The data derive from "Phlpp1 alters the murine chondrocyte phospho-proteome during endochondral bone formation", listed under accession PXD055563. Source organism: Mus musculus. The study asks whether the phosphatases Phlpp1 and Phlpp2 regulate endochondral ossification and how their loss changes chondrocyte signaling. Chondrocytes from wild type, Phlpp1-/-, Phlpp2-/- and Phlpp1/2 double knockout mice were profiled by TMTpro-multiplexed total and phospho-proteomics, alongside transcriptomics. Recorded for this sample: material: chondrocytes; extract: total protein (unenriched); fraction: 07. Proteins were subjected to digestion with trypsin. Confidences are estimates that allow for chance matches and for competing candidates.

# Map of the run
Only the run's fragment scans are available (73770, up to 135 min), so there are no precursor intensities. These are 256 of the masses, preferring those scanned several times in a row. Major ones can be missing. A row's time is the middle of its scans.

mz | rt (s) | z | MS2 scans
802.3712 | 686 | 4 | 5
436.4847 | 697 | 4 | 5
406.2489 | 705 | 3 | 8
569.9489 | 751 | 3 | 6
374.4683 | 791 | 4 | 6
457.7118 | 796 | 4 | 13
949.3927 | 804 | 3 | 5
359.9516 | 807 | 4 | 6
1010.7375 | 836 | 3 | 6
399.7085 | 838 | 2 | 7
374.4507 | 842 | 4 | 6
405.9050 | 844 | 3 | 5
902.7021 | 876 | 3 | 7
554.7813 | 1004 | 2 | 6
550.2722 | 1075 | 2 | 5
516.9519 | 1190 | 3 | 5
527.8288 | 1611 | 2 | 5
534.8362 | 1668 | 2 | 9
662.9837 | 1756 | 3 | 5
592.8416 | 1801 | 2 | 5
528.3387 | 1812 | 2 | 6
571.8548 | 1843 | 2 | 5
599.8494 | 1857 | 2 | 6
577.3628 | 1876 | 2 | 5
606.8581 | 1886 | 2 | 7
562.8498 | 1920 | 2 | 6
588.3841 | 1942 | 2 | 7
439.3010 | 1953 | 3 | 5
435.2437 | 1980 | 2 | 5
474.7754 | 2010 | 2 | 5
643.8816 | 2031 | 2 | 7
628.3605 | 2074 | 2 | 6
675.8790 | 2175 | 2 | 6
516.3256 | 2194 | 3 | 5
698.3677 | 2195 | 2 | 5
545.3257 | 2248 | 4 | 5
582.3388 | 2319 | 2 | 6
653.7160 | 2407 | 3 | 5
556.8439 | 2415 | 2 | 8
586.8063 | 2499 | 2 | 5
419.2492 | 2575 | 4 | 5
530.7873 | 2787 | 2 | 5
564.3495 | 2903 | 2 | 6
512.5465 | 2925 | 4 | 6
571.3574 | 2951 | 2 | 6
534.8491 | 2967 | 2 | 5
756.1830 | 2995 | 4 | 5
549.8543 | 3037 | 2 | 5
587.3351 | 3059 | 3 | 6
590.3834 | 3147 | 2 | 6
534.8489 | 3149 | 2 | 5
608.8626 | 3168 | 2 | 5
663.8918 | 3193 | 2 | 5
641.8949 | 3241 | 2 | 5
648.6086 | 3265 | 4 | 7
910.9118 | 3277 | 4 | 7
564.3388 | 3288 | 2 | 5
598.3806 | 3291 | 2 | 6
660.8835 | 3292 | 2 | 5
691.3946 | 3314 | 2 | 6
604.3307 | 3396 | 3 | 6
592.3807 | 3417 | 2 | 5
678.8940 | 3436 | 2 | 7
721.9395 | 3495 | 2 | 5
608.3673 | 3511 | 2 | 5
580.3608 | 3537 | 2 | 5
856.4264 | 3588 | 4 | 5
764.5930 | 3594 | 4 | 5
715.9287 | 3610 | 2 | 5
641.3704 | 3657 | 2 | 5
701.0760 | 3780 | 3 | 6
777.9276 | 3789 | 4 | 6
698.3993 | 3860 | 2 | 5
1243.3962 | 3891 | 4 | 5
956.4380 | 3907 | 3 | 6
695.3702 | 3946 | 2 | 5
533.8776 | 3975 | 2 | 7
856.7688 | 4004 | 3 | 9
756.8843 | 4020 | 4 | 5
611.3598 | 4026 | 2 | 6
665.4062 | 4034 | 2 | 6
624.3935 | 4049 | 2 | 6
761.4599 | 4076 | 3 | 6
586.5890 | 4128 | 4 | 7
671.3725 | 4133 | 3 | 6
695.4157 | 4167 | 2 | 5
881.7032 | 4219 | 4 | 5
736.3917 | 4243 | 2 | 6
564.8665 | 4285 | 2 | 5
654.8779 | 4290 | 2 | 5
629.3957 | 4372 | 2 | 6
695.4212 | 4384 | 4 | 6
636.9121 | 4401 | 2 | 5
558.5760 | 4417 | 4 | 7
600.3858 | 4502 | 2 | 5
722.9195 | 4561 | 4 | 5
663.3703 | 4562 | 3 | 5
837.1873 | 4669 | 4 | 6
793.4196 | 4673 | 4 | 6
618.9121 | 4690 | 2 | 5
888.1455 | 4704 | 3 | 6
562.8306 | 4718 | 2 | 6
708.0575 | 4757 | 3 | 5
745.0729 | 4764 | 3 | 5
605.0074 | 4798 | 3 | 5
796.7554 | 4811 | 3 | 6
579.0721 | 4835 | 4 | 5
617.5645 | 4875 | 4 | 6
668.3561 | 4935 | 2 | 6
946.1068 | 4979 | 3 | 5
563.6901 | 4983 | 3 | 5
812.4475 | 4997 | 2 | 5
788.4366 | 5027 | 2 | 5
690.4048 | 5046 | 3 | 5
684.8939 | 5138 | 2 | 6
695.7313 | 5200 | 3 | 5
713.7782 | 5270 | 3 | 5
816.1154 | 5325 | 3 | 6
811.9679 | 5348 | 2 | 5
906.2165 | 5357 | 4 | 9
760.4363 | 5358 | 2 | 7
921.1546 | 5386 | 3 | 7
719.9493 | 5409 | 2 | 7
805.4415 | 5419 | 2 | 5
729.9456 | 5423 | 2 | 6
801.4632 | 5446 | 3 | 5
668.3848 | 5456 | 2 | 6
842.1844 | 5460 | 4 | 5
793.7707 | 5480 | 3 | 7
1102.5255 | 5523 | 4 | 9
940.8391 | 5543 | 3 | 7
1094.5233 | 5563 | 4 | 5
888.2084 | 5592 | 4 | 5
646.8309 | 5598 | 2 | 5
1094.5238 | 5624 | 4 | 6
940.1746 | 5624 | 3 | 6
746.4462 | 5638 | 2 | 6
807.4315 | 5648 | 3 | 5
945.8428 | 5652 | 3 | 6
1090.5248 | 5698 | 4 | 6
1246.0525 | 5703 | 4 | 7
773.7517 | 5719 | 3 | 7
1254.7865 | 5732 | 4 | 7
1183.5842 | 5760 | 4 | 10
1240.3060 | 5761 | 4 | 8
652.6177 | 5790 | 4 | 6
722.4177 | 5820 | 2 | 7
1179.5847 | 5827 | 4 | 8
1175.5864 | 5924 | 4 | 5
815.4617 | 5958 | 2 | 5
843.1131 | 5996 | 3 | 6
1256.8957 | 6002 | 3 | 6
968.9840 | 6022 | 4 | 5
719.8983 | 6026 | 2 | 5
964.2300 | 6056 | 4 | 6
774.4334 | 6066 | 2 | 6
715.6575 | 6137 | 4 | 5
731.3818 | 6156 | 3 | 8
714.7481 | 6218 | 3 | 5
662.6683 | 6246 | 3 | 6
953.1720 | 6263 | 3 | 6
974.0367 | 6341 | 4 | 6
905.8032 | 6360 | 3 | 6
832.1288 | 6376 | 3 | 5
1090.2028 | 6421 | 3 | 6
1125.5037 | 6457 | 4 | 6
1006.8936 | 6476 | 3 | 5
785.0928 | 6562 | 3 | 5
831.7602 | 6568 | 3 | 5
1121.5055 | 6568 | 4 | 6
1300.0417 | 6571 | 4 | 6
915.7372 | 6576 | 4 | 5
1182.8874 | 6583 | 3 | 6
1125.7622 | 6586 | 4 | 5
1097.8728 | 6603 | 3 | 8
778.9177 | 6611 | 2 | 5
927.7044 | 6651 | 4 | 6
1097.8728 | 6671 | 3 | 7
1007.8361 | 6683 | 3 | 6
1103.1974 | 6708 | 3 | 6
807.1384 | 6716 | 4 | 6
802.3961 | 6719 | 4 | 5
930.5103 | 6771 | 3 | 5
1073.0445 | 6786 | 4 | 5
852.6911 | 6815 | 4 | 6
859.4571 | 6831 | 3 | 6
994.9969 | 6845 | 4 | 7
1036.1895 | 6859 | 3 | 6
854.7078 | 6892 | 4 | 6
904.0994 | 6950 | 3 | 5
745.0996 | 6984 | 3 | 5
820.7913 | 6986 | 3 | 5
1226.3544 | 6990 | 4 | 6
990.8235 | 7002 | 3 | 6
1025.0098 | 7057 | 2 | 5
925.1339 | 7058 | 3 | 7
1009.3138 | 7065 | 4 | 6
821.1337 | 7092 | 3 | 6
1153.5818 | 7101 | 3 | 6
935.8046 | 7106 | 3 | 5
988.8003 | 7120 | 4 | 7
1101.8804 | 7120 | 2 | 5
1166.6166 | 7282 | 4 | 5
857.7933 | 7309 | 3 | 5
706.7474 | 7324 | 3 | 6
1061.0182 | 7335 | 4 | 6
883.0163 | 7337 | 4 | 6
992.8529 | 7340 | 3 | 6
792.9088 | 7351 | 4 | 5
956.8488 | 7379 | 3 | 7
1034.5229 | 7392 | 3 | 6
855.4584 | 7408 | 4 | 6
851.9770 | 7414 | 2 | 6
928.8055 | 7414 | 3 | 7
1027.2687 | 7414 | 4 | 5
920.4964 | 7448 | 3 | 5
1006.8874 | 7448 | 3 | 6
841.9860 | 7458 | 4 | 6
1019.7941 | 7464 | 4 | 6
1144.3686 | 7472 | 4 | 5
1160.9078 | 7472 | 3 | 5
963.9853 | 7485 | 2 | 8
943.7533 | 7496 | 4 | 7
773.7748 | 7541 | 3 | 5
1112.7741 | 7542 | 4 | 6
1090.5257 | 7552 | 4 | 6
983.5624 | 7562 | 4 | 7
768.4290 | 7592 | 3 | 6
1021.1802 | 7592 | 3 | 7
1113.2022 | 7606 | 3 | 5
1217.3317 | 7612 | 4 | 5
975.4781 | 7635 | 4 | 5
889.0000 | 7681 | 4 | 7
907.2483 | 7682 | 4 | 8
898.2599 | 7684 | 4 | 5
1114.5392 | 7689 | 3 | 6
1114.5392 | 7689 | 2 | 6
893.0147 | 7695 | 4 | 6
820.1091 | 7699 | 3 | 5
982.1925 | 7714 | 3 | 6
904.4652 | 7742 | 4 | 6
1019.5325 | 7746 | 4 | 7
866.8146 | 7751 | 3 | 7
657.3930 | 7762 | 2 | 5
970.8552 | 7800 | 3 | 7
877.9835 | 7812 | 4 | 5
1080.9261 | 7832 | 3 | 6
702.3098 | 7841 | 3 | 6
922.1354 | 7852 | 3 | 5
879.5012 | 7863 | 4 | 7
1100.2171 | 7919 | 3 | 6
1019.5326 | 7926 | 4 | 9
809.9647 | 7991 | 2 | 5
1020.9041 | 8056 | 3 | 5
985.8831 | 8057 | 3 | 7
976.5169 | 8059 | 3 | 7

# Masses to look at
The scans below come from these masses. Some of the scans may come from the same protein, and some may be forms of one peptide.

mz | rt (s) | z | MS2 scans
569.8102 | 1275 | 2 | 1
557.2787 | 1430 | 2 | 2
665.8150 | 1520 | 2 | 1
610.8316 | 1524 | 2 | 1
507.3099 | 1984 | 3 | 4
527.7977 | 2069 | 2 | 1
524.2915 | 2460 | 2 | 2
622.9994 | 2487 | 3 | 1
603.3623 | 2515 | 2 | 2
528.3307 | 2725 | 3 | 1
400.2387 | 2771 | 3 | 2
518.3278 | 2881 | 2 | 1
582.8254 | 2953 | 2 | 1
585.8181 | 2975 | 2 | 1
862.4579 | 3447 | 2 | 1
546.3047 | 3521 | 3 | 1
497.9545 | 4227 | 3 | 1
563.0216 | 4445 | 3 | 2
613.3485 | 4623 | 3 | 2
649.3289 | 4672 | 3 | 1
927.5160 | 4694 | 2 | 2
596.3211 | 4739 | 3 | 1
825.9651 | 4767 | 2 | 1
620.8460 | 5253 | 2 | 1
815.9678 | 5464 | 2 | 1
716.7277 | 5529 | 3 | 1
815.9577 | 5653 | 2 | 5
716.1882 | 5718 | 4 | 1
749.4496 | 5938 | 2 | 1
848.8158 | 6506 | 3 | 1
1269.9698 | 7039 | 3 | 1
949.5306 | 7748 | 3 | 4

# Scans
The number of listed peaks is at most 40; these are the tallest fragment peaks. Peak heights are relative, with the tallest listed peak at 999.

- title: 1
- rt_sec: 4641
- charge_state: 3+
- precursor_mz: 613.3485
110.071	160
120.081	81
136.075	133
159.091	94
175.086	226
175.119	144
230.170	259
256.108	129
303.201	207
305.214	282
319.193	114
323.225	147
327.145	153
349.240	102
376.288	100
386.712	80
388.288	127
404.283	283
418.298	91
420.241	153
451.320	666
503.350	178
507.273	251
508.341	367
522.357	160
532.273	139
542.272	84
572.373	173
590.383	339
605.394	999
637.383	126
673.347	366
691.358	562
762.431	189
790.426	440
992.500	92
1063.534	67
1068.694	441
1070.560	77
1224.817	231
Interpreted peaks: 159.091 -> immonium W, 303.201 -> y3++, 305.214 -> whole tag, 420.241 -> b1, 451.320 -> y1, 507.273 -> b2, 508.341 -> y2, 605.394 -> y3, 673.347 -> b4-H2O, 691.358 -> b4, 762.431 -> a5, 790.426 -> b5, 992.500 -> b6, 1063.534 -> b7
First choice: (+304.21)-DSPSVW(+15.99)AAVPGK(+304.21) (confidence 90%)
From: Profilin-1 (Pfn1, P62962)

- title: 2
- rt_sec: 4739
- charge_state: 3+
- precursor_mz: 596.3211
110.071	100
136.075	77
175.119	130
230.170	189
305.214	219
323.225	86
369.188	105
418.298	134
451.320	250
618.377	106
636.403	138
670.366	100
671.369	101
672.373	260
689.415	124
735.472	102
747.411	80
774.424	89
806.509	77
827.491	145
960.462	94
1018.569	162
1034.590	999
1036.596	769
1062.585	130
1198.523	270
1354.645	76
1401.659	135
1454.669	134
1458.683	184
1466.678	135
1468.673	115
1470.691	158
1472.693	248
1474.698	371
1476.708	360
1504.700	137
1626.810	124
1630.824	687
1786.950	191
Interpreted peaks: nothing assigned
First choice: no confident match

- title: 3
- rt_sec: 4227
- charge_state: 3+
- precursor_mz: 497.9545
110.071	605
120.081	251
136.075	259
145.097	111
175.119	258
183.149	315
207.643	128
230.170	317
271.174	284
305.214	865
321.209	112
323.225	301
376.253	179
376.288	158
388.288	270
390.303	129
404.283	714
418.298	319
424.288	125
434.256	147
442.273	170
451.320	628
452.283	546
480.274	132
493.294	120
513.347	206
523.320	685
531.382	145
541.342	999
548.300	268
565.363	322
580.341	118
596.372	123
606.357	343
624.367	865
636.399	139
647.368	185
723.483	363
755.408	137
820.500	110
Interpreted peaks: 120.081 -> immonium F, 305.214 -> whole tag, 424.288 -> a1, 451.320 -> y1, 452.283 -> b1, 523.320 -> b2, 565.363 -> y2, 596.372 -> a3, 606.357 -> b3-H2O, 624.367 -> b3, 636.399 -> y3, 755.408 -> b4
First choice: (+304.21)-FATMTANK(+304.21) (confidence 99%)
From: E3 SUMO-protein ligase RanBP2 (Ranbp2, Q9ERU9)

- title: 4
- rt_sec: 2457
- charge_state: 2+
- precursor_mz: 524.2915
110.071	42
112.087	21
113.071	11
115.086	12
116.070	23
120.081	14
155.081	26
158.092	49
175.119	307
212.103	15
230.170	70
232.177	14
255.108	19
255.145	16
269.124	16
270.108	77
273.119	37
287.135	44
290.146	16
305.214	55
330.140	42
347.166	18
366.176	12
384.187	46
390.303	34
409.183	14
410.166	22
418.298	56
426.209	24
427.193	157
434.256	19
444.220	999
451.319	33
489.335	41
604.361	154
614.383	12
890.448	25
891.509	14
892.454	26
Interpreted peaks: 112.087 -> immonium R-NH3, 155.081 -> PG internal, 158.092 -> y1-NH3, 175.119 -> y1, 270.108 -> DPG internal, 273.119 -> y2-NH3, 290.146 -> y2, 305.214 -> whole tag, 330.140 -> y3-NH3, 347.166 -> y3, 390.303 -> a1, 418.298 -> b1, 426.209 -> y4-H2O, 427.193 -> y4-NH3, 444.220 -> y4, 489.335 -> b2, 604.361 -> b3
First choice: (+304.21)-LADPGDR (confidence 98%)
From: Phospholipid scramblase 3 (Plscr3, Q9JIZ9)

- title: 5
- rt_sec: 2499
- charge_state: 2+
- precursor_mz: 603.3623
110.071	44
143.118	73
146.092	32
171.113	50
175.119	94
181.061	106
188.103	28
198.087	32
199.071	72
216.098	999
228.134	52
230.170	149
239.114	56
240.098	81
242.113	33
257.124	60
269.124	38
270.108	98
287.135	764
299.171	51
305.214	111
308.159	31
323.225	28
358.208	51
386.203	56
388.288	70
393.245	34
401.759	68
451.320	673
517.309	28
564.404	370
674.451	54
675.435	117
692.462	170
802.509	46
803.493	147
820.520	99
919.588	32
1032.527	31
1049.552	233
Interpreted peaks: 143.118 -> AV-CO internal, 171.113 -> AV internal, 188.103 -> a2, 198.087 -> b2-H2O, 199.071 -> b2-NH3, 216.098 -> b2, 228.134 -> VQ internal, 257.124 -> QQ internal, 269.124 -> b3-H2O, 270.108 -> b3-NH3, 287.135 -> b3, 299.171 -> QAV internal, 305.214 -> whole tag, 358.208 -> a4, 386.203 -> b4, 451.320 -> y1, 564.404 -> y2, 674.451 -> y3-H2O, 675.435 -> y3-NH3, 692.462 -> y3, 802.509 -> y4-H2O, 803.493 -> y4-NH3, 820.520 -> y4, 919.588 -> y5
First choice: SQAVQQLK(+304.21) (confidence 99%)
From: Lysine--tRNA ligase (Kars1, Q99MN1)

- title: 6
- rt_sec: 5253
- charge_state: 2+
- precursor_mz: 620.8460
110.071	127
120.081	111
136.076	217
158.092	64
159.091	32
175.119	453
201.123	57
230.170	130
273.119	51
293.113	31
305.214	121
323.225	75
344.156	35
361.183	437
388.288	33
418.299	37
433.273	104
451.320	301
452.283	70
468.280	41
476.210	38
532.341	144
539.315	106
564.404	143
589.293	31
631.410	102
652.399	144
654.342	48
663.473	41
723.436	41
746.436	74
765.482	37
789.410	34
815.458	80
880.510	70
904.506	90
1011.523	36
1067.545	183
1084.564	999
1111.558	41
Interpreted peaks: 120.081 -> immonium F, 158.092 -> y1-NH3, 175.119 -> y1, 273.119 -> y2-NH3, 305.214 -> whole tag, 344.156 -> y3-NH3, 361.183 -> y3, 452.283 -> b1, 476.210 -> y4, 539.315 -> b2, 589.293 -> y5, 652.399 -> b3, 765.482 -> b4, 789.410 -> y7, 880.510 -> b5
First choice: (+304.21)-FSILDADR (confidence 99%)
From: Phospholipid scramblase 3 (Plscr3, Q9JIZ9)

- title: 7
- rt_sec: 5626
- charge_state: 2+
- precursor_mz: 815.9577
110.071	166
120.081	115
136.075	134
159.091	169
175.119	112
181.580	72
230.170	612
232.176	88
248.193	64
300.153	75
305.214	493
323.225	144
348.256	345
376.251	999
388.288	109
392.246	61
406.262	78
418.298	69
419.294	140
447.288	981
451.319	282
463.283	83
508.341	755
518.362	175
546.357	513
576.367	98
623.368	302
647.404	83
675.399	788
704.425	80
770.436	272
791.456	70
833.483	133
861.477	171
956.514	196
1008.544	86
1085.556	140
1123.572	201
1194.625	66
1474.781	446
Interpreted peaks: 120.081 -> immonium F, 159.091 -> immonium W, 300.153 -> AVE internal, 305.214 -> whole tag, 348.256 -> a1, 376.251 -> b1, 419.294 -> a2, 447.288 -> b2, 451.319 -> y1, 508.341 -> y2, 518.362 -> a3, 546.357 -> b3, 623.368 -> y3, 647.404 -> a4, 675.399 -> b4, 770.436 -> y4, 833.483 -> a5, 861.477 -> b5, 956.514 -> y5, 1008.544 -> b6, 1085.556 -> y6, 1123.572 -> b7
First choice: (+304.21)-AAVEWFDGK(+304.21) (confidence 99%)
From: RNA-binding protein EWS (Ewsr1, Q61545)

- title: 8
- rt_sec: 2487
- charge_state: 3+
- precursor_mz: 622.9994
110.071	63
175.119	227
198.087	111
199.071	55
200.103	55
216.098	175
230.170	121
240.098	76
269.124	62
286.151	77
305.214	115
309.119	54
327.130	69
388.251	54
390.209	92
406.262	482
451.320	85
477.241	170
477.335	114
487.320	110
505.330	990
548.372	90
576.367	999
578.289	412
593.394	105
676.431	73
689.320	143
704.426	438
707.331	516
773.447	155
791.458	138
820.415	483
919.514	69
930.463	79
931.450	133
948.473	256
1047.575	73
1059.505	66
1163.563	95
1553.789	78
Interpreted peaks: 175.119 -> y1, 198.087 -> QS-H2O internal, 200.103 -> AQ internal, 216.098 -> QS internal, 286.151 -> y2-NH3, 305.214 -> whole tag, 390.209 -> y3, 406.262 -> b1, 477.241 -> y4, 477.335 -> a2, 487.320 -> b2-H2O, 505.330 -> b2, 548.372 -> a3, 576.367 -> b3, 578.289 -> y5, 676.431 -> a4, 689.320 -> y6-H2O, 704.426 -> b4, 707.331 -> y6, 773.447 -> b5-H2O, 791.458 -> b5, 820.415 -> y7, 919.514 -> b6, 930.463 -> y8-H2O, 931.450 -> y8-NH3, 948.473 -> y8, 1047.575 -> b7, 1059.505 -> y9-NH3, 1163.563 -> y10
First choice: (+304.21)-TVAQSQQLETSSQR (confidence 99%)
From: Replication factor C subunit 3 (Rfc3, Q8R323)

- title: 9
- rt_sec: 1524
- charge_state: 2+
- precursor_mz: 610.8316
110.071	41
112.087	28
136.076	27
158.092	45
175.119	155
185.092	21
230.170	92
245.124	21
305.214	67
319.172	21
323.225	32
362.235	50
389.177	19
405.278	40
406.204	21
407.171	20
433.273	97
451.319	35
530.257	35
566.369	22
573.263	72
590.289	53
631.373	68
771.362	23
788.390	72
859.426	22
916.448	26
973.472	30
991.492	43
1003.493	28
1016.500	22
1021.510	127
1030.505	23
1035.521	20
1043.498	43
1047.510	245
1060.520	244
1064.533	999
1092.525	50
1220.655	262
Interpreted peaks: 112.087 -> immonium R-NH3, 158.092 -> y1-NH3, 175.119 -> y1, 245.124 -> y2-NH3, 305.214 -> whole tag, 319.172 -> y3, 362.235 -> b1, 389.177 -> y4-NH3, 405.278 -> a2, 406.204 -> y4, 433.273 -> b2, 573.263 -> y6-NH3, 590.289 -> y6, 631.373 -> b4, 771.362 -> y8-NH3, 788.390 -> y8, 859.426 -> y9, 1220.655 -> precursor
First choice: (+304.21)-GAPTPSSGSR (confidence 99%)
From: Microtubule cross-linking factor 1 (Mtcl1, Q3UHU5)

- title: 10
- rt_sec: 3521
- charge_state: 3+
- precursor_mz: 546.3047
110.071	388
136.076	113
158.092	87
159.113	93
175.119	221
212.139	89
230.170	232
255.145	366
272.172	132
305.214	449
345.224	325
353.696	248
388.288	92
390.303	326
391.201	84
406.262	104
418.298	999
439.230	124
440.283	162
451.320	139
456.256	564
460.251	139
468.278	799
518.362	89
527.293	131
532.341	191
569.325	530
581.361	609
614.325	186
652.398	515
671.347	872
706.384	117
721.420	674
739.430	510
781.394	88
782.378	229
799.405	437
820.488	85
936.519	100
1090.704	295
Interpreted peaks: 136.076 -> immonium Y, 158.092 -> y1-NH3, 175.119 -> y1, 255.145 -> y2-NH3, 272.172 -> y2, 305.214 -> whole tag, 391.201 -> y8-H2O++, 439.230 -> y4-NH3, 440.283 -> a1, 456.256 -> y4, 468.278 -> b1, 527.293 -> y5, 581.361 -> b2, 614.325 -> y6, 652.398 -> b3, 671.347 -> y7, 721.420 -> b4-H2O, 739.430 -> b4, 781.394 -> y8-H2O, 782.378 -> y8-NH3, 799.405 -> y8, 820.488 -> b5-H2O
First choice: (+304.21)-YIASVQGSAPSPR (confidence 99%)
From: E3 SUMO-protein ligase RanBP2 (Ranbp2, Q9ERU9)

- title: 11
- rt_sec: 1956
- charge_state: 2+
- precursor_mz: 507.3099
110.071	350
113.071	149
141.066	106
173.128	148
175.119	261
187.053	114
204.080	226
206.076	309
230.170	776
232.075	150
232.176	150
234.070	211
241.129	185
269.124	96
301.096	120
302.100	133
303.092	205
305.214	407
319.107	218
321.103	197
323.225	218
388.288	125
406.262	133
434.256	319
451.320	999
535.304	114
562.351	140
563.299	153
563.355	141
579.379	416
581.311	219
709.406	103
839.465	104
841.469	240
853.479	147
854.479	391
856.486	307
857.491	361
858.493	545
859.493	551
Interpreted peaks: nothing assigned
First choice: not identified

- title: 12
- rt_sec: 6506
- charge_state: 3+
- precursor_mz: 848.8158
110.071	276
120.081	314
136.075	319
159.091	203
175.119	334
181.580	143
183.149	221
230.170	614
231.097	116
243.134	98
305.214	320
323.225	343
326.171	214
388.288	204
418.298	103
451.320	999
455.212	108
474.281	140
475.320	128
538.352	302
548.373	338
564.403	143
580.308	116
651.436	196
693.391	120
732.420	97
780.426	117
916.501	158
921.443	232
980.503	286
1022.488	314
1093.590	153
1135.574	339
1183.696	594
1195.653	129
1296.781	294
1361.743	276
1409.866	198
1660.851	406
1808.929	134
Interpreted peaks: 120.081 -> immonium F, 159.091 -> immonium W, 175.119 -> y1, 305.214 -> whole tag, 474.281 -> y3, 921.443 -> y8, 1022.488 -> y9, 1135.574 -> y10, 1183.696 -> b5, 1296.781 -> b6, 1361.743 -> y12, 1409.866 -> b7, 1660.851 -> y15
First choice: (+304.21)-K(+304.21)FPSDLLLTSSSGELWR (confidence 99%)
From: Cytosolic arginine sensor for mTORC1 subunit 1 (Castor1, Q9CWQ8)
Likely interfering peptide: (+304.21)-M(+15.99)QLSAELQSDTEEILSK(+304.21), charge 3, m/z 849.46; its peaks: 451.320 -> y1, 538.352 -> y2, 580.308 -> b2, 651.436 -> y3, 693.391 -> b3, 780.426 -> b4, 980.503 -> b6, 1093.590 -> b7

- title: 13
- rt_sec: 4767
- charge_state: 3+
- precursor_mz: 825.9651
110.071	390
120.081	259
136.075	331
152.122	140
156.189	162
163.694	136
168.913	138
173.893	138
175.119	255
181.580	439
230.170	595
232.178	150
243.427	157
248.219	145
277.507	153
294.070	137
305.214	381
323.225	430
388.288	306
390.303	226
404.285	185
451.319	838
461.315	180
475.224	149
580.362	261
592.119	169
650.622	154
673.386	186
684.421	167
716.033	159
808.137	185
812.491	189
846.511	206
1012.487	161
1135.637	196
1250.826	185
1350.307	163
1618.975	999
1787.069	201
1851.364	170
Interpreted peaks: nothing assigned
First choice: unidentified

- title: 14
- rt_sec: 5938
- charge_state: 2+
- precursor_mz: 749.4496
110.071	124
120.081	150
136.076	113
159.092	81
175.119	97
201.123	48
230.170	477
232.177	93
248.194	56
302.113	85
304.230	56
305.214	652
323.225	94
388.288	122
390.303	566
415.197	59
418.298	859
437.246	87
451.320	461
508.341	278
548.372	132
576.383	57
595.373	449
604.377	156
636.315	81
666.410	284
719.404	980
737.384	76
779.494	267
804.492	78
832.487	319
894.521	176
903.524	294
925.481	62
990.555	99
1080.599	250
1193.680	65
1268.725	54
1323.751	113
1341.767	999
Interpreted peaks: 159.092 -> immonium W, 302.113 -> WD internal, 305.214 -> whole tag, 390.303 -> a1, 415.197 -> WDL internal, 418.298 -> b1, 451.320 -> y1, 508.341 -> y2, 576.383 -> a2, 595.373 -> y3, 604.377 -> b2, 666.410 -> y4, 719.404 -> b3, 779.494 -> y5, 804.492 -> a4, 832.487 -> b4, 894.521 -> y6, 903.524 -> b5, 990.555 -> b6, 1080.599 -> y7
First choice: (+304.21)-IWDLASGK(+304.21) (confidence 99%)
From: Pleiotropic regulator 1 (Plrg1, Q922V4)

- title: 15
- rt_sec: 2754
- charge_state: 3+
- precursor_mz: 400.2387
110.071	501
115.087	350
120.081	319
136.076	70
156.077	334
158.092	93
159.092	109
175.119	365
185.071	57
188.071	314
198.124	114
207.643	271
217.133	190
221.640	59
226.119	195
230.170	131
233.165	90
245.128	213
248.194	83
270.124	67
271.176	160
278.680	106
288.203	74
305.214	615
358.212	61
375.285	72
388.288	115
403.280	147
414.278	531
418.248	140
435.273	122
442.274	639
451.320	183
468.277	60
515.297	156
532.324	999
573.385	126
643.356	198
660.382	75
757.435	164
Interpreted peaks: 110.071 -> immonium H, 120.081 -> immonium F, 158.092 -> y1-NH3, 175.119 -> y1, 198.124 -> PQ-CO internal, 217.133 -> PF-CO internal, 221.640 -> b1++, 226.119 -> PQ internal, 245.128 -> PF internal, 271.176 -> y2-NH3, 288.203 -> y2, 305.214 -> whole tag, 358.212 -> PFL internal, 414.278 -> a1, 418.248 -> y3-NH3, 435.273 -> y3, 442.274 -> b1, 515.297 -> y4-NH3, 532.324 -> y4, 643.356 -> y5-NH3, 660.382 -> y5, 757.435 -> y6
First choice: (+304.21)-HPQPFLR (confidence 99%)
From: Bifunctional glutamate/proline--tRNA ligase (Eprs1, Q8CGC7)

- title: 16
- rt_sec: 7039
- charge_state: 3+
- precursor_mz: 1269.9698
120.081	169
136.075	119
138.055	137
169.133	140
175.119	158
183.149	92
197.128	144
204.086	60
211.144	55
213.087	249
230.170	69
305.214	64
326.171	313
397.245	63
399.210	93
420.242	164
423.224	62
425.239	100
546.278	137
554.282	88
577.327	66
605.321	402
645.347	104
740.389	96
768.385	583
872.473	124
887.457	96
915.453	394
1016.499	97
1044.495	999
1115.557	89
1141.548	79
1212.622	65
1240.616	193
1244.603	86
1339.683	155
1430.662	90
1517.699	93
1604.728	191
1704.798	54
Interpreted peaks: 120.081 -> immonium F, 136.075 -> immonium Y, 169.133 -> PV-CO internal, 175.119 -> y1, 183.149 -> PL-CO internal, 197.128 -> PV internal, 211.144 -> PL internal, 213.087 -> PD internal, 305.214 -> whole tag, 326.171 -> EPV internal, 399.210 -> y3, 420.242 -> b1, 423.224 -> PLPD internal, 425.239 -> EPVV internal, 546.278 -> y4, 554.282 -> PDLVE internal, 577.327 -> a3, 605.321 -> b3, 645.347 -> y5, 740.389 -> a4, 768.385 -> b4, 872.473 -> y7, 887.457 -> a5, 915.453 -> b5, 1016.499 -> a6, 1044.495 -> b6, 1115.557 -> y9, 1141.548 -> b7, 1212.622 -> a8, 1240.616 -> b8, 1244.603 -> y10, 1339.683 -> b9, 1430.662 -> y12, 1517.699 -> y13, 1604.728 -> y14
First choice: (+304.21)-DGQYFEPVVPLPDLVEVSSGEENEQVVFSHR isolated at M+2 (confidence 99%)
From: E3 SUMO-protein ligase RanBP2 (Ranbp2, Q9ERU9)

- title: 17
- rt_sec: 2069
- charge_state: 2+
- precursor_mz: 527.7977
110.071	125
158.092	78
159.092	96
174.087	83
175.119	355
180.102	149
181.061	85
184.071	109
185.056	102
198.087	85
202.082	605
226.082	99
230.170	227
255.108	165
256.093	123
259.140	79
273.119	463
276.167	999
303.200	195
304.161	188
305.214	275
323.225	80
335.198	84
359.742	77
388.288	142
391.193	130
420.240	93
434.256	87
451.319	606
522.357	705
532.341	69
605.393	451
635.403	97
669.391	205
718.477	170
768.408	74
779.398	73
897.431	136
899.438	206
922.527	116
Interpreted peaks: 174.087 -> a2, 184.071 -> b2-H2O, 185.056 -> b2-NH3, 202.082 -> b2, 255.108 -> b3-H2O, 256.093 -> b3-NH3, 273.119 -> b3, 305.214 -> whole tag, 451.319 -> y1, 522.357 -> y2, 605.393 -> y3-CH4SO, 669.391 -> y3, 718.477 -> y4-CH4SO, 922.527 -> y6-H2O
First choice: NSALM(+15.99)AK(+304.21) (confidence 99%)
From: Pleiotropic regulator 1 (Plrg1, Q922V4)

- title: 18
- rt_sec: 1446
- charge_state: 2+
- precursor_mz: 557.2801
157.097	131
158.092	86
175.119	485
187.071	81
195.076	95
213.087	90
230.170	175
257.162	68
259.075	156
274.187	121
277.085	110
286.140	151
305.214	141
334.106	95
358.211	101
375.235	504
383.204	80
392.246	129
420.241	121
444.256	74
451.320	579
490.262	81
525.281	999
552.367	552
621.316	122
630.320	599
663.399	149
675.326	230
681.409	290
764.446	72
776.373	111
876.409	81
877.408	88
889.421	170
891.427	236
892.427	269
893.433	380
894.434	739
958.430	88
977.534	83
Interpreted peaks: 158.092 -> y1-NH3, 175.119 -> y1, 257.162 -> y2-NH3, 274.187 -> y2, 305.214 -> whole tag, 358.211 -> y3-NH3, 375.235 -> y3, 392.246 -> a1, 420.241 -> b1, 490.262 -> y4, 525.281 -> precursor-CH4SO++, 630.320 -> y6-CH4SO, 675.326 -> b4-CH4SO, 776.373 -> b5-CH4SO
First choice: (+304.21)-DGM(+15.99)DTVR (confidence 99%)
From: E3 SUMO-protein ligase RanBP2 (Ranbp2, Q9ERU9)

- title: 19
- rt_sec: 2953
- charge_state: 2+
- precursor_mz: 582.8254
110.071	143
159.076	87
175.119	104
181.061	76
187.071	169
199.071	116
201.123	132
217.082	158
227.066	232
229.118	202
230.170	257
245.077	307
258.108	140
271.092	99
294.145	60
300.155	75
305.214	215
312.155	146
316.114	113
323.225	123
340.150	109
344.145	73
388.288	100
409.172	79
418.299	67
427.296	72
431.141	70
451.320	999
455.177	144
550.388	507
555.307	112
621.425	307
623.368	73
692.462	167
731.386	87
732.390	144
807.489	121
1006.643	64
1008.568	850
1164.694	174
Interpreted peaks: 159.076 -> DA-CO internal, 187.071 -> DA internal, 201.123 -> DI-CO internal, 217.082 -> a2, 227.066 -> b2-H2O, 229.118 -> DI internal, 245.077 -> b2, 258.108 -> DAA internal, 300.155 -> IDA internal, 305.214 -> whole tag, 340.150 -> b3-H2O, 344.145 -> DID internal, 451.320 -> y1, 455.177 -> b4-H2O, 550.388 -> y2, 621.425 -> y3, 692.462 -> y4, 807.489 -> y5
First choice: EDIDAAVK(+304.21) (confidence 99%)
From: Bifunctional glutamate/proline--tRNA ligase (Eprs1, Q8CGC7)

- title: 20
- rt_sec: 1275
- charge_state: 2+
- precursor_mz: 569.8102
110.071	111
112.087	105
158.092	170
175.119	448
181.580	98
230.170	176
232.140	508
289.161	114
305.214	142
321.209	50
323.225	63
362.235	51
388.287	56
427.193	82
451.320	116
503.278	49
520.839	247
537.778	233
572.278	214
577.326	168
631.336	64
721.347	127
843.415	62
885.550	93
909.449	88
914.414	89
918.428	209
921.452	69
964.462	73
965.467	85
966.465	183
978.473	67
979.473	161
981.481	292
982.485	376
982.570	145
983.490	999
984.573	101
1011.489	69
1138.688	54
Interpreted peaks: 112.087 -> immonium R-NH3, 158.092 -> y1-NH3, 175.119 -> y1, 232.140 -> y2, 305.214 -> whole tag, 362.235 -> b1, 577.326 -> b3
First choice: (+304.21)-GTNVGSSGR (confidence 98%)
From: Protein transport protein Sec61 subunit beta (Sec61b, Q9CQS8)

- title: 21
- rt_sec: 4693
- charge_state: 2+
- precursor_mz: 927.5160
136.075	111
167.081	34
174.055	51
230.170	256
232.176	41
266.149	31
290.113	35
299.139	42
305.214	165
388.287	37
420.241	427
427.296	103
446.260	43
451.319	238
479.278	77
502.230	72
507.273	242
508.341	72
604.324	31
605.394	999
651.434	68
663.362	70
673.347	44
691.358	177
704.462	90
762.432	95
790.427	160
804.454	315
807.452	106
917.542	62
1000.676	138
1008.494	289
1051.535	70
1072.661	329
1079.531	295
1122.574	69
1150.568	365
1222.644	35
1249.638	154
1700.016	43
Relative to scan 1, this peptide measures about 15.99 Da heavier. Shared peaks include that scan's b1, b2, b4, b5, y1, y2 and y3. Shifted by that mass: scan 1's b6 to 1008.494, b7 to 1079.531.
Interpreted peaks: 290.113 -> W(+31.99)A internal, 305.214 -> whole tag, 420.241 -> b1, 451.319 -> y1, 479.278 -> a2, 502.230 -> PSVW(+31.99) internal, 507.273 -> b2, 508.341 -> y2, 604.324 -> b3, 605.394 -> y3, 663.362 -> a4, 673.347 -> b4-H2O, 691.358 -> b4, 704.462 -> y4, 762.432 -> a5, 790.427 -> b5, 1008.494 -> b6, 1051.535 -> a7, 1079.531 -> b7, 1122.574 -> a8, 1150.568 -> b8, 1249.638 -> b9
First choice: (+304.21)-DSPSVW(+31.99)AAVPGK(+304.21) (confidence 90%)
From: Profilin-1 (Pfn1, P62962)

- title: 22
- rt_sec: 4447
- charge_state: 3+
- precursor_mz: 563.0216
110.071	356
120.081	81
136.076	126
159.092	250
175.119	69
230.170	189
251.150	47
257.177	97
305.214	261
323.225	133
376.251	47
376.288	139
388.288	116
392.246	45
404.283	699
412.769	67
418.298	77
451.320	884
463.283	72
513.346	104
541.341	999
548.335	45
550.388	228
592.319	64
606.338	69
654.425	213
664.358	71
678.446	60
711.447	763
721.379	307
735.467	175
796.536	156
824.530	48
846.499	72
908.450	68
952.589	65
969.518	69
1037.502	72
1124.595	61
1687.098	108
Interpreted peaks: 110.071 -> immonium H, 251.150 -> HL internal, 305.214 -> whole tag, 376.288 -> a1, 404.283 -> b1, 412.769 -> b5++, 451.320 -> y1, 513.346 -> a2, 541.341 -> b2, 654.425 -> b3, 678.446 -> y3, 711.447 -> b4, 735.467 -> y4, 796.536 -> a5, 824.530 -> b5, 846.499 -> y5-NH3, 952.589 -> b6
First choice: (+304.21)-VHLGLQGNLK(+304.21) (confidence 99%)
From: Eukaryotic translation initiation factor 2D (Eif2d, Q61211)

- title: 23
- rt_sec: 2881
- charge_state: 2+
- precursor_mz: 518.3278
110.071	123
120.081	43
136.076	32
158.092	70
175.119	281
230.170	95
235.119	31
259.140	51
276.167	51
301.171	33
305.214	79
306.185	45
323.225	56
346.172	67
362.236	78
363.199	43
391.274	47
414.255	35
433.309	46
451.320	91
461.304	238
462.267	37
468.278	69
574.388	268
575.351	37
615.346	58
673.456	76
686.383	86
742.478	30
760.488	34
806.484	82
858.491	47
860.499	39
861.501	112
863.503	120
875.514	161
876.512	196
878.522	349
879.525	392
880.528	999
Interpreted peaks: 158.092 -> y1-NH3, 175.119 -> y1, 259.140 -> y2-NH3, 276.167 -> y2, 305.214 -> whole tag, 346.172 -> y3-NH3, 362.236 -> b1, 363.199 -> y3, 433.309 -> a2, 461.304 -> b2, 462.267 -> y4, 574.388 -> b3, 575.351 -> y5, 673.456 -> b4, 742.478 -> b5-H2O, 760.488 -> b5
First choice: (+304.21)-GVIVSTR (confidence 99%)
From: Pleiotropic regulator 1 (Plrg1, Q922V4)

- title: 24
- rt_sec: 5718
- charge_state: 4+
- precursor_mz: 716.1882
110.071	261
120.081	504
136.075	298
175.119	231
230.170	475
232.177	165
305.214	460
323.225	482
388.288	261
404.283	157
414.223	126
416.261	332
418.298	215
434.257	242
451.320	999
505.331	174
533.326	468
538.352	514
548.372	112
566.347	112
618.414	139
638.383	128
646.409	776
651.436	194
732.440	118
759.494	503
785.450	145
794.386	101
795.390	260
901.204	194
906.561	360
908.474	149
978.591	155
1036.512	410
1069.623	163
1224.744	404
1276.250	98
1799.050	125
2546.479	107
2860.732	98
Interpreted peaks: 120.081 -> immonium F, 305.214 -> whole tag, 434.257 -> b1, 451.320 -> y1, 505.331 -> a2, 533.326 -> b2, 618.414 -> a3, 646.409 -> b3, 732.440 -> PAMK(+304.21) internal, 759.494 -> b4, 906.561 -> b5, 978.591 -> y9++, 1224.744 -> y5
First choice: (+304.21)-EVLLFPAMK(+304.21)PEDK(+304.21)K(+304.21) (confidence 95%)
From: Lysine--tRNA ligase (Kars1, Q99MN1)

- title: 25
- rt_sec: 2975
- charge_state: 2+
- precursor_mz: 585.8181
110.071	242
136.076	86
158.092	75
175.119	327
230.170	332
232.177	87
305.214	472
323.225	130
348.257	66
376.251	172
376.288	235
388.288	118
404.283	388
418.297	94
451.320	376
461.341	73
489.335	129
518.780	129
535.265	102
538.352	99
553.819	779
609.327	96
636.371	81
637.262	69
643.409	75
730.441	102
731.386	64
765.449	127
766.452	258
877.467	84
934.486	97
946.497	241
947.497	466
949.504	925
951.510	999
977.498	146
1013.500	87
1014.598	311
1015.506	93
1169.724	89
Interpreted peaks: 158.092 -> y1-NH3, 175.119 -> y1, 305.214 -> whole tag, 348.257 -> a1, 376.251 -> b1, 461.341 -> a2, 489.335 -> b2, 535.265 -> y5, 553.819 -> precursor-CH4SO++, 636.371 -> b3, 643.409 -> b4-CH4SO, 730.441 -> b5-CH4SO, 731.386 -> y7-CH4SO
First choice: (+304.21)-ALM(+15.99)ASMAR (confidence 90%)
From: Melanoma-associated antigen D1 (Maged2, Q9ER67)

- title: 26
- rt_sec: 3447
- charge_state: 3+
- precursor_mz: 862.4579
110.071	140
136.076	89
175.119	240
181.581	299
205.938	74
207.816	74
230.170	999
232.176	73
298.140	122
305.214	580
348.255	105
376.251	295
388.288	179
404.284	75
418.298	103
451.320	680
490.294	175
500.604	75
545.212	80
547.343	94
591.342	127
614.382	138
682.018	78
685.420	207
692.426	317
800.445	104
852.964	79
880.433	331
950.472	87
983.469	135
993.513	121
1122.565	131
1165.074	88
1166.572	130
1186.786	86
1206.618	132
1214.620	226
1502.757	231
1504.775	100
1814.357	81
Interpreted peaks: 136.076 -> immonium Y, 305.214 -> whole tag, 348.255 -> a1, 376.251 -> b1, 451.320 -> y1, 490.294 -> b2, 591.342 -> b3, 614.382 -> y2, 685.420 -> y3, 800.445 -> y4, 852.964 -> y9++, 880.433 -> b6, 950.472 -> b12++, 993.513 -> b7, 1122.565 -> b8
First choice: (+304.21)-ANTSSDLEK(+304.21)DDDAYK(+304.21) isolated at M+1 (confidence 99%)
From: E3 SUMO-protein ligase RanBP2 (Ranbp2, Q9ERU9)

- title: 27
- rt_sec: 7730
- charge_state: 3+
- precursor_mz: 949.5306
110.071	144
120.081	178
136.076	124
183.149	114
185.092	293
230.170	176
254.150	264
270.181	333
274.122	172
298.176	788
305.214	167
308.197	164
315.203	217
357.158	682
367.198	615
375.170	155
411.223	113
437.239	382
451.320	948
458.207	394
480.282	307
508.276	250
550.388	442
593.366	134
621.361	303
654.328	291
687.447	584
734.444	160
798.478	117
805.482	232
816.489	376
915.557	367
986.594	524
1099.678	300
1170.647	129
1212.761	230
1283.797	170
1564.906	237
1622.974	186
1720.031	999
Interpreted peaks: 110.071 -> immonium H, 185.092 -> b2, 270.181 -> a3, 274.122 -> LC(+57.02) internal, 298.176 -> b3, 305.214 -> whole tag, 308.197 -> PPL internal, 357.158 -> C(+57.02)LT-H2O internal, 375.170 -> C(+57.02)LT internal, 411.223 -> PLEA internal, 437.239 -> PPLE internal, 451.320 -> y1, 458.207 -> b4, 508.276 -> PPLEA internal, 550.388 -> y2, 621.361 -> PPLEAL internal, 654.328 -> b6-H2O, 687.447 -> y3, 798.478 -> y4-H2O, 816.489 -> y4, 915.557 -> y5, 986.594 -> y6, 1099.678 -> y7, 1212.761 -> y8, 1283.797 -> y9, 1622.974 -> y12, 1720.031 -> y13
First choice: (+42.01)-AALC(+57.02)LTVNAGNPPLEALLAVEHVK(+304.21) (confidence 99%)
From: Bifunctional glutamate/proline--tRNA ligase (Eprs1, Q8CGC7)

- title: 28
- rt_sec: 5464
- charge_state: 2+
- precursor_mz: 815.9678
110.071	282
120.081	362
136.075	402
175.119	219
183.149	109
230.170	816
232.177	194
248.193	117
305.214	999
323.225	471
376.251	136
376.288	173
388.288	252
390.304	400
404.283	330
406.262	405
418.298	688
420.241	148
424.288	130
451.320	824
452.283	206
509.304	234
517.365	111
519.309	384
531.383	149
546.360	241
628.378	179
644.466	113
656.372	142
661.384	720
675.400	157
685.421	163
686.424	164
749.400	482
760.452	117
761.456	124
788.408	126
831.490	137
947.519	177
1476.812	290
Interpreted peaks: 120.081 -> immonium F, 305.214 -> whole tag, 390.304 -> a1, 418.298 -> b1, 451.320 -> y1, 546.360 -> b2, 661.384 -> b3, 685.421 -> y3, 760.452 -> b4, 831.490 -> b5
First choice: (+304.21)-LQDVADSFK(+304.21) (confidence 99%)
From: E3 SUMO-protein ligase RanBP2 (Ranbp2, Q9ERU9)

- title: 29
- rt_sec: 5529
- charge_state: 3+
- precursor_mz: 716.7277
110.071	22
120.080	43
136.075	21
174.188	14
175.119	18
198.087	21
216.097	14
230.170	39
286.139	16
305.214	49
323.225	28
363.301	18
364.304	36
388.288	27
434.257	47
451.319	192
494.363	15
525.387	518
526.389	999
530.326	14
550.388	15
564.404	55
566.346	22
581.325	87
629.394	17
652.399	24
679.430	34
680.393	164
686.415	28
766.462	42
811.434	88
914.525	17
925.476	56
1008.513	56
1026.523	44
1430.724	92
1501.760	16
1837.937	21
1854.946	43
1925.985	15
Interpreted peaks: 120.080 -> immonium F, 305.214 -> whole tag, 434.257 -> b1, 451.319 -> y1, 564.404 -> y2, 581.325 -> b2, 652.399 -> a3, 679.430 -> y3, 680.393 -> b3, 766.462 -> y4, 811.434 -> b4, 925.476 -> b5, 1008.513 -> b6-H2O, 1026.523 -> b6
First choice: (+304.21)-EFVMNTINQSDIK(+304.21) isolated at M+1 (confidence 99%)
From: Pre-mRNA cleavage complex 2 protein Pcf11 (Pcf11, G3X9Z4)

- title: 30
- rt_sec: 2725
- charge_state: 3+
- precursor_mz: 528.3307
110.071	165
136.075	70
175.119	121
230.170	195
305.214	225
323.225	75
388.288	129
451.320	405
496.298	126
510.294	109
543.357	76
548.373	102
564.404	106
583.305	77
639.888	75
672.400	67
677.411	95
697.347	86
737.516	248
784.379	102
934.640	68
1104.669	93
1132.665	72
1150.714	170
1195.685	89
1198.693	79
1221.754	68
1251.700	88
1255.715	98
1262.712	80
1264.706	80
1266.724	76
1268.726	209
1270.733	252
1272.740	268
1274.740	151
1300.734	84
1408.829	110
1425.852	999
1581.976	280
Interpreted peaks: 305.214 -> whole tag, 451.320 -> y1, 510.294 -> b6++, 543.357 -> b2-NH3, 564.404 -> y2, 672.400 -> b3-NH3, 1104.669 -> y7-H2O, 1132.665 -> b7
First choice: (+304.21)-RVEQTTLK(+304.21) (confidence 90%)
From: TBC1 domain family member 13 (Tbc1d13, Q8R3D1)

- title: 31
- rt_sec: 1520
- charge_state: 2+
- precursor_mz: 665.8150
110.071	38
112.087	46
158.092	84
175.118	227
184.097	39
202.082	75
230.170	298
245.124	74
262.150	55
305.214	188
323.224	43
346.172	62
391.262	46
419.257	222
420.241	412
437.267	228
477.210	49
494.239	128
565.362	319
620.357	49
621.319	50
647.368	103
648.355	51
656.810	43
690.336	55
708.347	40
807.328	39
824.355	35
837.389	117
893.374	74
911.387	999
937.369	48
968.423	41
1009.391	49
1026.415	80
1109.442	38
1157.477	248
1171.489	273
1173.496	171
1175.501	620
Interpreted peaks: 112.087 -> immonium R-NH3, 158.092 -> y1-NH3, 175.118 -> y1, 202.082 -> SN internal, 245.124 -> y2-NH3, 262.150 -> y2, 305.214 -> whole tag, 346.172 -> y3-NH3, 420.241 -> b1, 477.210 -> y4-NH3, 494.239 -> y4, 621.319 -> b3, 656.810 -> precursor-H2O++, 690.336 -> b4-H2O, 708.347 -> b4, 807.328 -> y7-NH3, 824.355 -> y7, 837.389 -> b5, 893.374 -> y8-H2O, 911.387 -> y8, 968.423 -> b6
First choice: (+304.21)-N(+0.98)SNSEMTSR (confidence 99%)
From: E3 SUMO-protein ligase RanBP2 (Ranbp2, Q9ERU9)

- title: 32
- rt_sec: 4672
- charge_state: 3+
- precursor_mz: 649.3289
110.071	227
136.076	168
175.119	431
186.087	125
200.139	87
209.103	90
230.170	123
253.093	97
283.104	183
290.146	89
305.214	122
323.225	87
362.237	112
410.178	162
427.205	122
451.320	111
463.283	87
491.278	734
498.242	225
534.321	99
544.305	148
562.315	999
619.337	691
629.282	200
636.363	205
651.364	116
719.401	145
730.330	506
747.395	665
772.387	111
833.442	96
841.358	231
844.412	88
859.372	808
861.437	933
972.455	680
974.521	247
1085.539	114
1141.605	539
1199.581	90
Interpreted peaks: 110.071 -> immonium H, 175.119 -> y1, 186.087 -> GQ internal, 209.103 -> AH internal, 253.093 -> HD internal, 290.146 -> y2, 305.214 -> whole tag, 362.237 -> b1, 410.178 -> y3-NH3, 427.205 -> y3, 463.283 -> a2, 491.278 -> b2, 498.242 -> y4, 534.321 -> a3, 544.305 -> b3-H2O, 562.315 -> b3, 619.337 -> b4, 629.282 -> y5, 719.401 -> a5, 730.330 -> y6, 747.395 -> b5, 833.442 -> a6, 841.358 -> y7-H2O, 844.412 -> b6-NH3, 859.372 -> y7, 861.437 -> b6, 972.455 -> y8, 974.521 -> b7, 1085.539 -> y9, 1199.581 -> y10
First choice: (+304.21)-GEAGQNLLETMAHDR (confidence 99%)
From: E3 SUMO-protein ligase RanBP2 (Ranbp2, Q9ERU9)

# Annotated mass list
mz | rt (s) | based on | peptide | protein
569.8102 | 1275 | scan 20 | (+304.21)-GTNVGSSGR | Sec61b
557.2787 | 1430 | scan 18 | (+304.21)-DGM(+15.99)DTVR | Ranbp2
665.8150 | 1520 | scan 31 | (+304.21)-N(+0.98)SNSEMTSR | Ranbp2
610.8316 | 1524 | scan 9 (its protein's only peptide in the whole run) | (+304.21)-GAPTPSSGSR | Mtcl1 (rests on one peptide)
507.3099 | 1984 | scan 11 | no label | -
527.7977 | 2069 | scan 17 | NSALM(+15.99)AK(+304.21) | Plrg1
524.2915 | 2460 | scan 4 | (+304.21)-LADPGDR | Plscr3
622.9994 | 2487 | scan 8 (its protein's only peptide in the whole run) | (+304.21)-TVAQSQQLETSSQR | Rfc3 (rests on one peptide)
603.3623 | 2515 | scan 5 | SQAVQQLK(+304.21) | Kars1
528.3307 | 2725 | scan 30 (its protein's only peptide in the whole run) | (+304.21)-RVEQTTLK(+304.21) | Tbc1d13 (rests on one peptide)
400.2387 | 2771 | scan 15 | (+304.21)-HPQPFLR | Eprs1
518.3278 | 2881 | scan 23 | (+304.21)-GVIVSTR | Plrg1
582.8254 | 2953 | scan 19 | EDIDAAVK(+304.21) | Eprs1
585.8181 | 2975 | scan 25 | (+304.21)-ALM(+15.99)ASMAR | Maged2
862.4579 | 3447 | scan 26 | (+304.21)-ANTSSDLEK(+304.21)DDDAYK(+304.21) isolated at M+1 | Ranbp2
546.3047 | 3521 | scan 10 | (+304.21)-YIASVQGSAPSPR | Ranbp2
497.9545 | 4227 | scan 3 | (+304.21)-FATMTANK(+304.21) | Ranbp2
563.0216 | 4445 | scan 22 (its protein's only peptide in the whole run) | (+304.21)-VHLGLQGNLK(+304.21) | Eif2d (rests on one peptide)
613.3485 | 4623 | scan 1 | (+304.21)-DSPSVW(+15.99)AAVPGK(+304.21) | Pfn1
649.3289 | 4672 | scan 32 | (+304.21)-GEAGQNLLETMAHDR | Ranbp2
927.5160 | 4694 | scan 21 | (+304.21)-DSPSVW(+31.99)AAVPGK(+304.21) | Pfn1
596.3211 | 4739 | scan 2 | no label | -
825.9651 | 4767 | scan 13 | no label | -
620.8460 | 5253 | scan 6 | (+304.21)-FSILDADR | Plscr3
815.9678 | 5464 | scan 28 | (+304.21)-LQDVADSFK(+304.21) | Ranbp2
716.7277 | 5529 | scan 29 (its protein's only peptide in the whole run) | (+304.21)-EFVMNTINQSDIK(+304.21) isolated at M+1 | Pcf11 (rests on one peptide)
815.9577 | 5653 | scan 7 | (+304.21)-AAVEWFDGK(+304.21) | Ewsr1
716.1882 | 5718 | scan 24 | (+304.21)-EVLLFPAMK(+304.21)PEDK(+304.21)K(+304.21) | Kars1
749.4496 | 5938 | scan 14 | (+304.21)-IWDLASGK(+304.21) | Plrg1
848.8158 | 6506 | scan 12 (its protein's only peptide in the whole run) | (+304.21)-K(+304.21)FPSDLLLTSSSGELWR | Castor1 (rests on one peptide)
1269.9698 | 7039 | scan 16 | (+304.21)-DGQYFEPVVPLPDLVEVSSGEENEQVVFSHR isolated at M+2 | Ranbp2
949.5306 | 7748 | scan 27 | (+42.01)-AALC(+57.02)LTVNAGNPPLEALLAVEHVK(+304.21) | Eprs1

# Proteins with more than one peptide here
- Scans 3, 10, 16, 18, 26, 28, 31 and 32: 8 peptides of E3 SUMO-protein ligase RanBP2 (Ranbp2, Q9ERU9). These scans cover residues 11-23, 336-350, 1403-1410, 1827-1841, 2143-2173, 2262-2270, 2393-2401 and 3023-3029 of its 3053 residues.
- Scans 4 and 6: 2 peptides of Phospholipid scramblase 3 (Plscr3, Q9JIZ9). These scans cover residues 142-148 and 195-202 of its 296 residues.
- Scans 5 and 24: 2 peptides of Lysine--tRNA ligase (Kars1, Q99MN1). These scans cover residues 79-86 and 564-577 of its 595 residues.
- Scans 14, 17 and 23: 3 peptides of Pleiotropic regulator 1 (Plrg1, Q922V4). These scans cover residues 173-179, 229-236 and 250-256 of its 513 residues.
- Scans 15, 19 and 27: 3 peptides of Bifunctional glutamate/proline--tRNA ligase (Eprs1, Q8CGC7). These scans cover residues 2-25, 775-782 and 1157-1163 of its 1512 residues.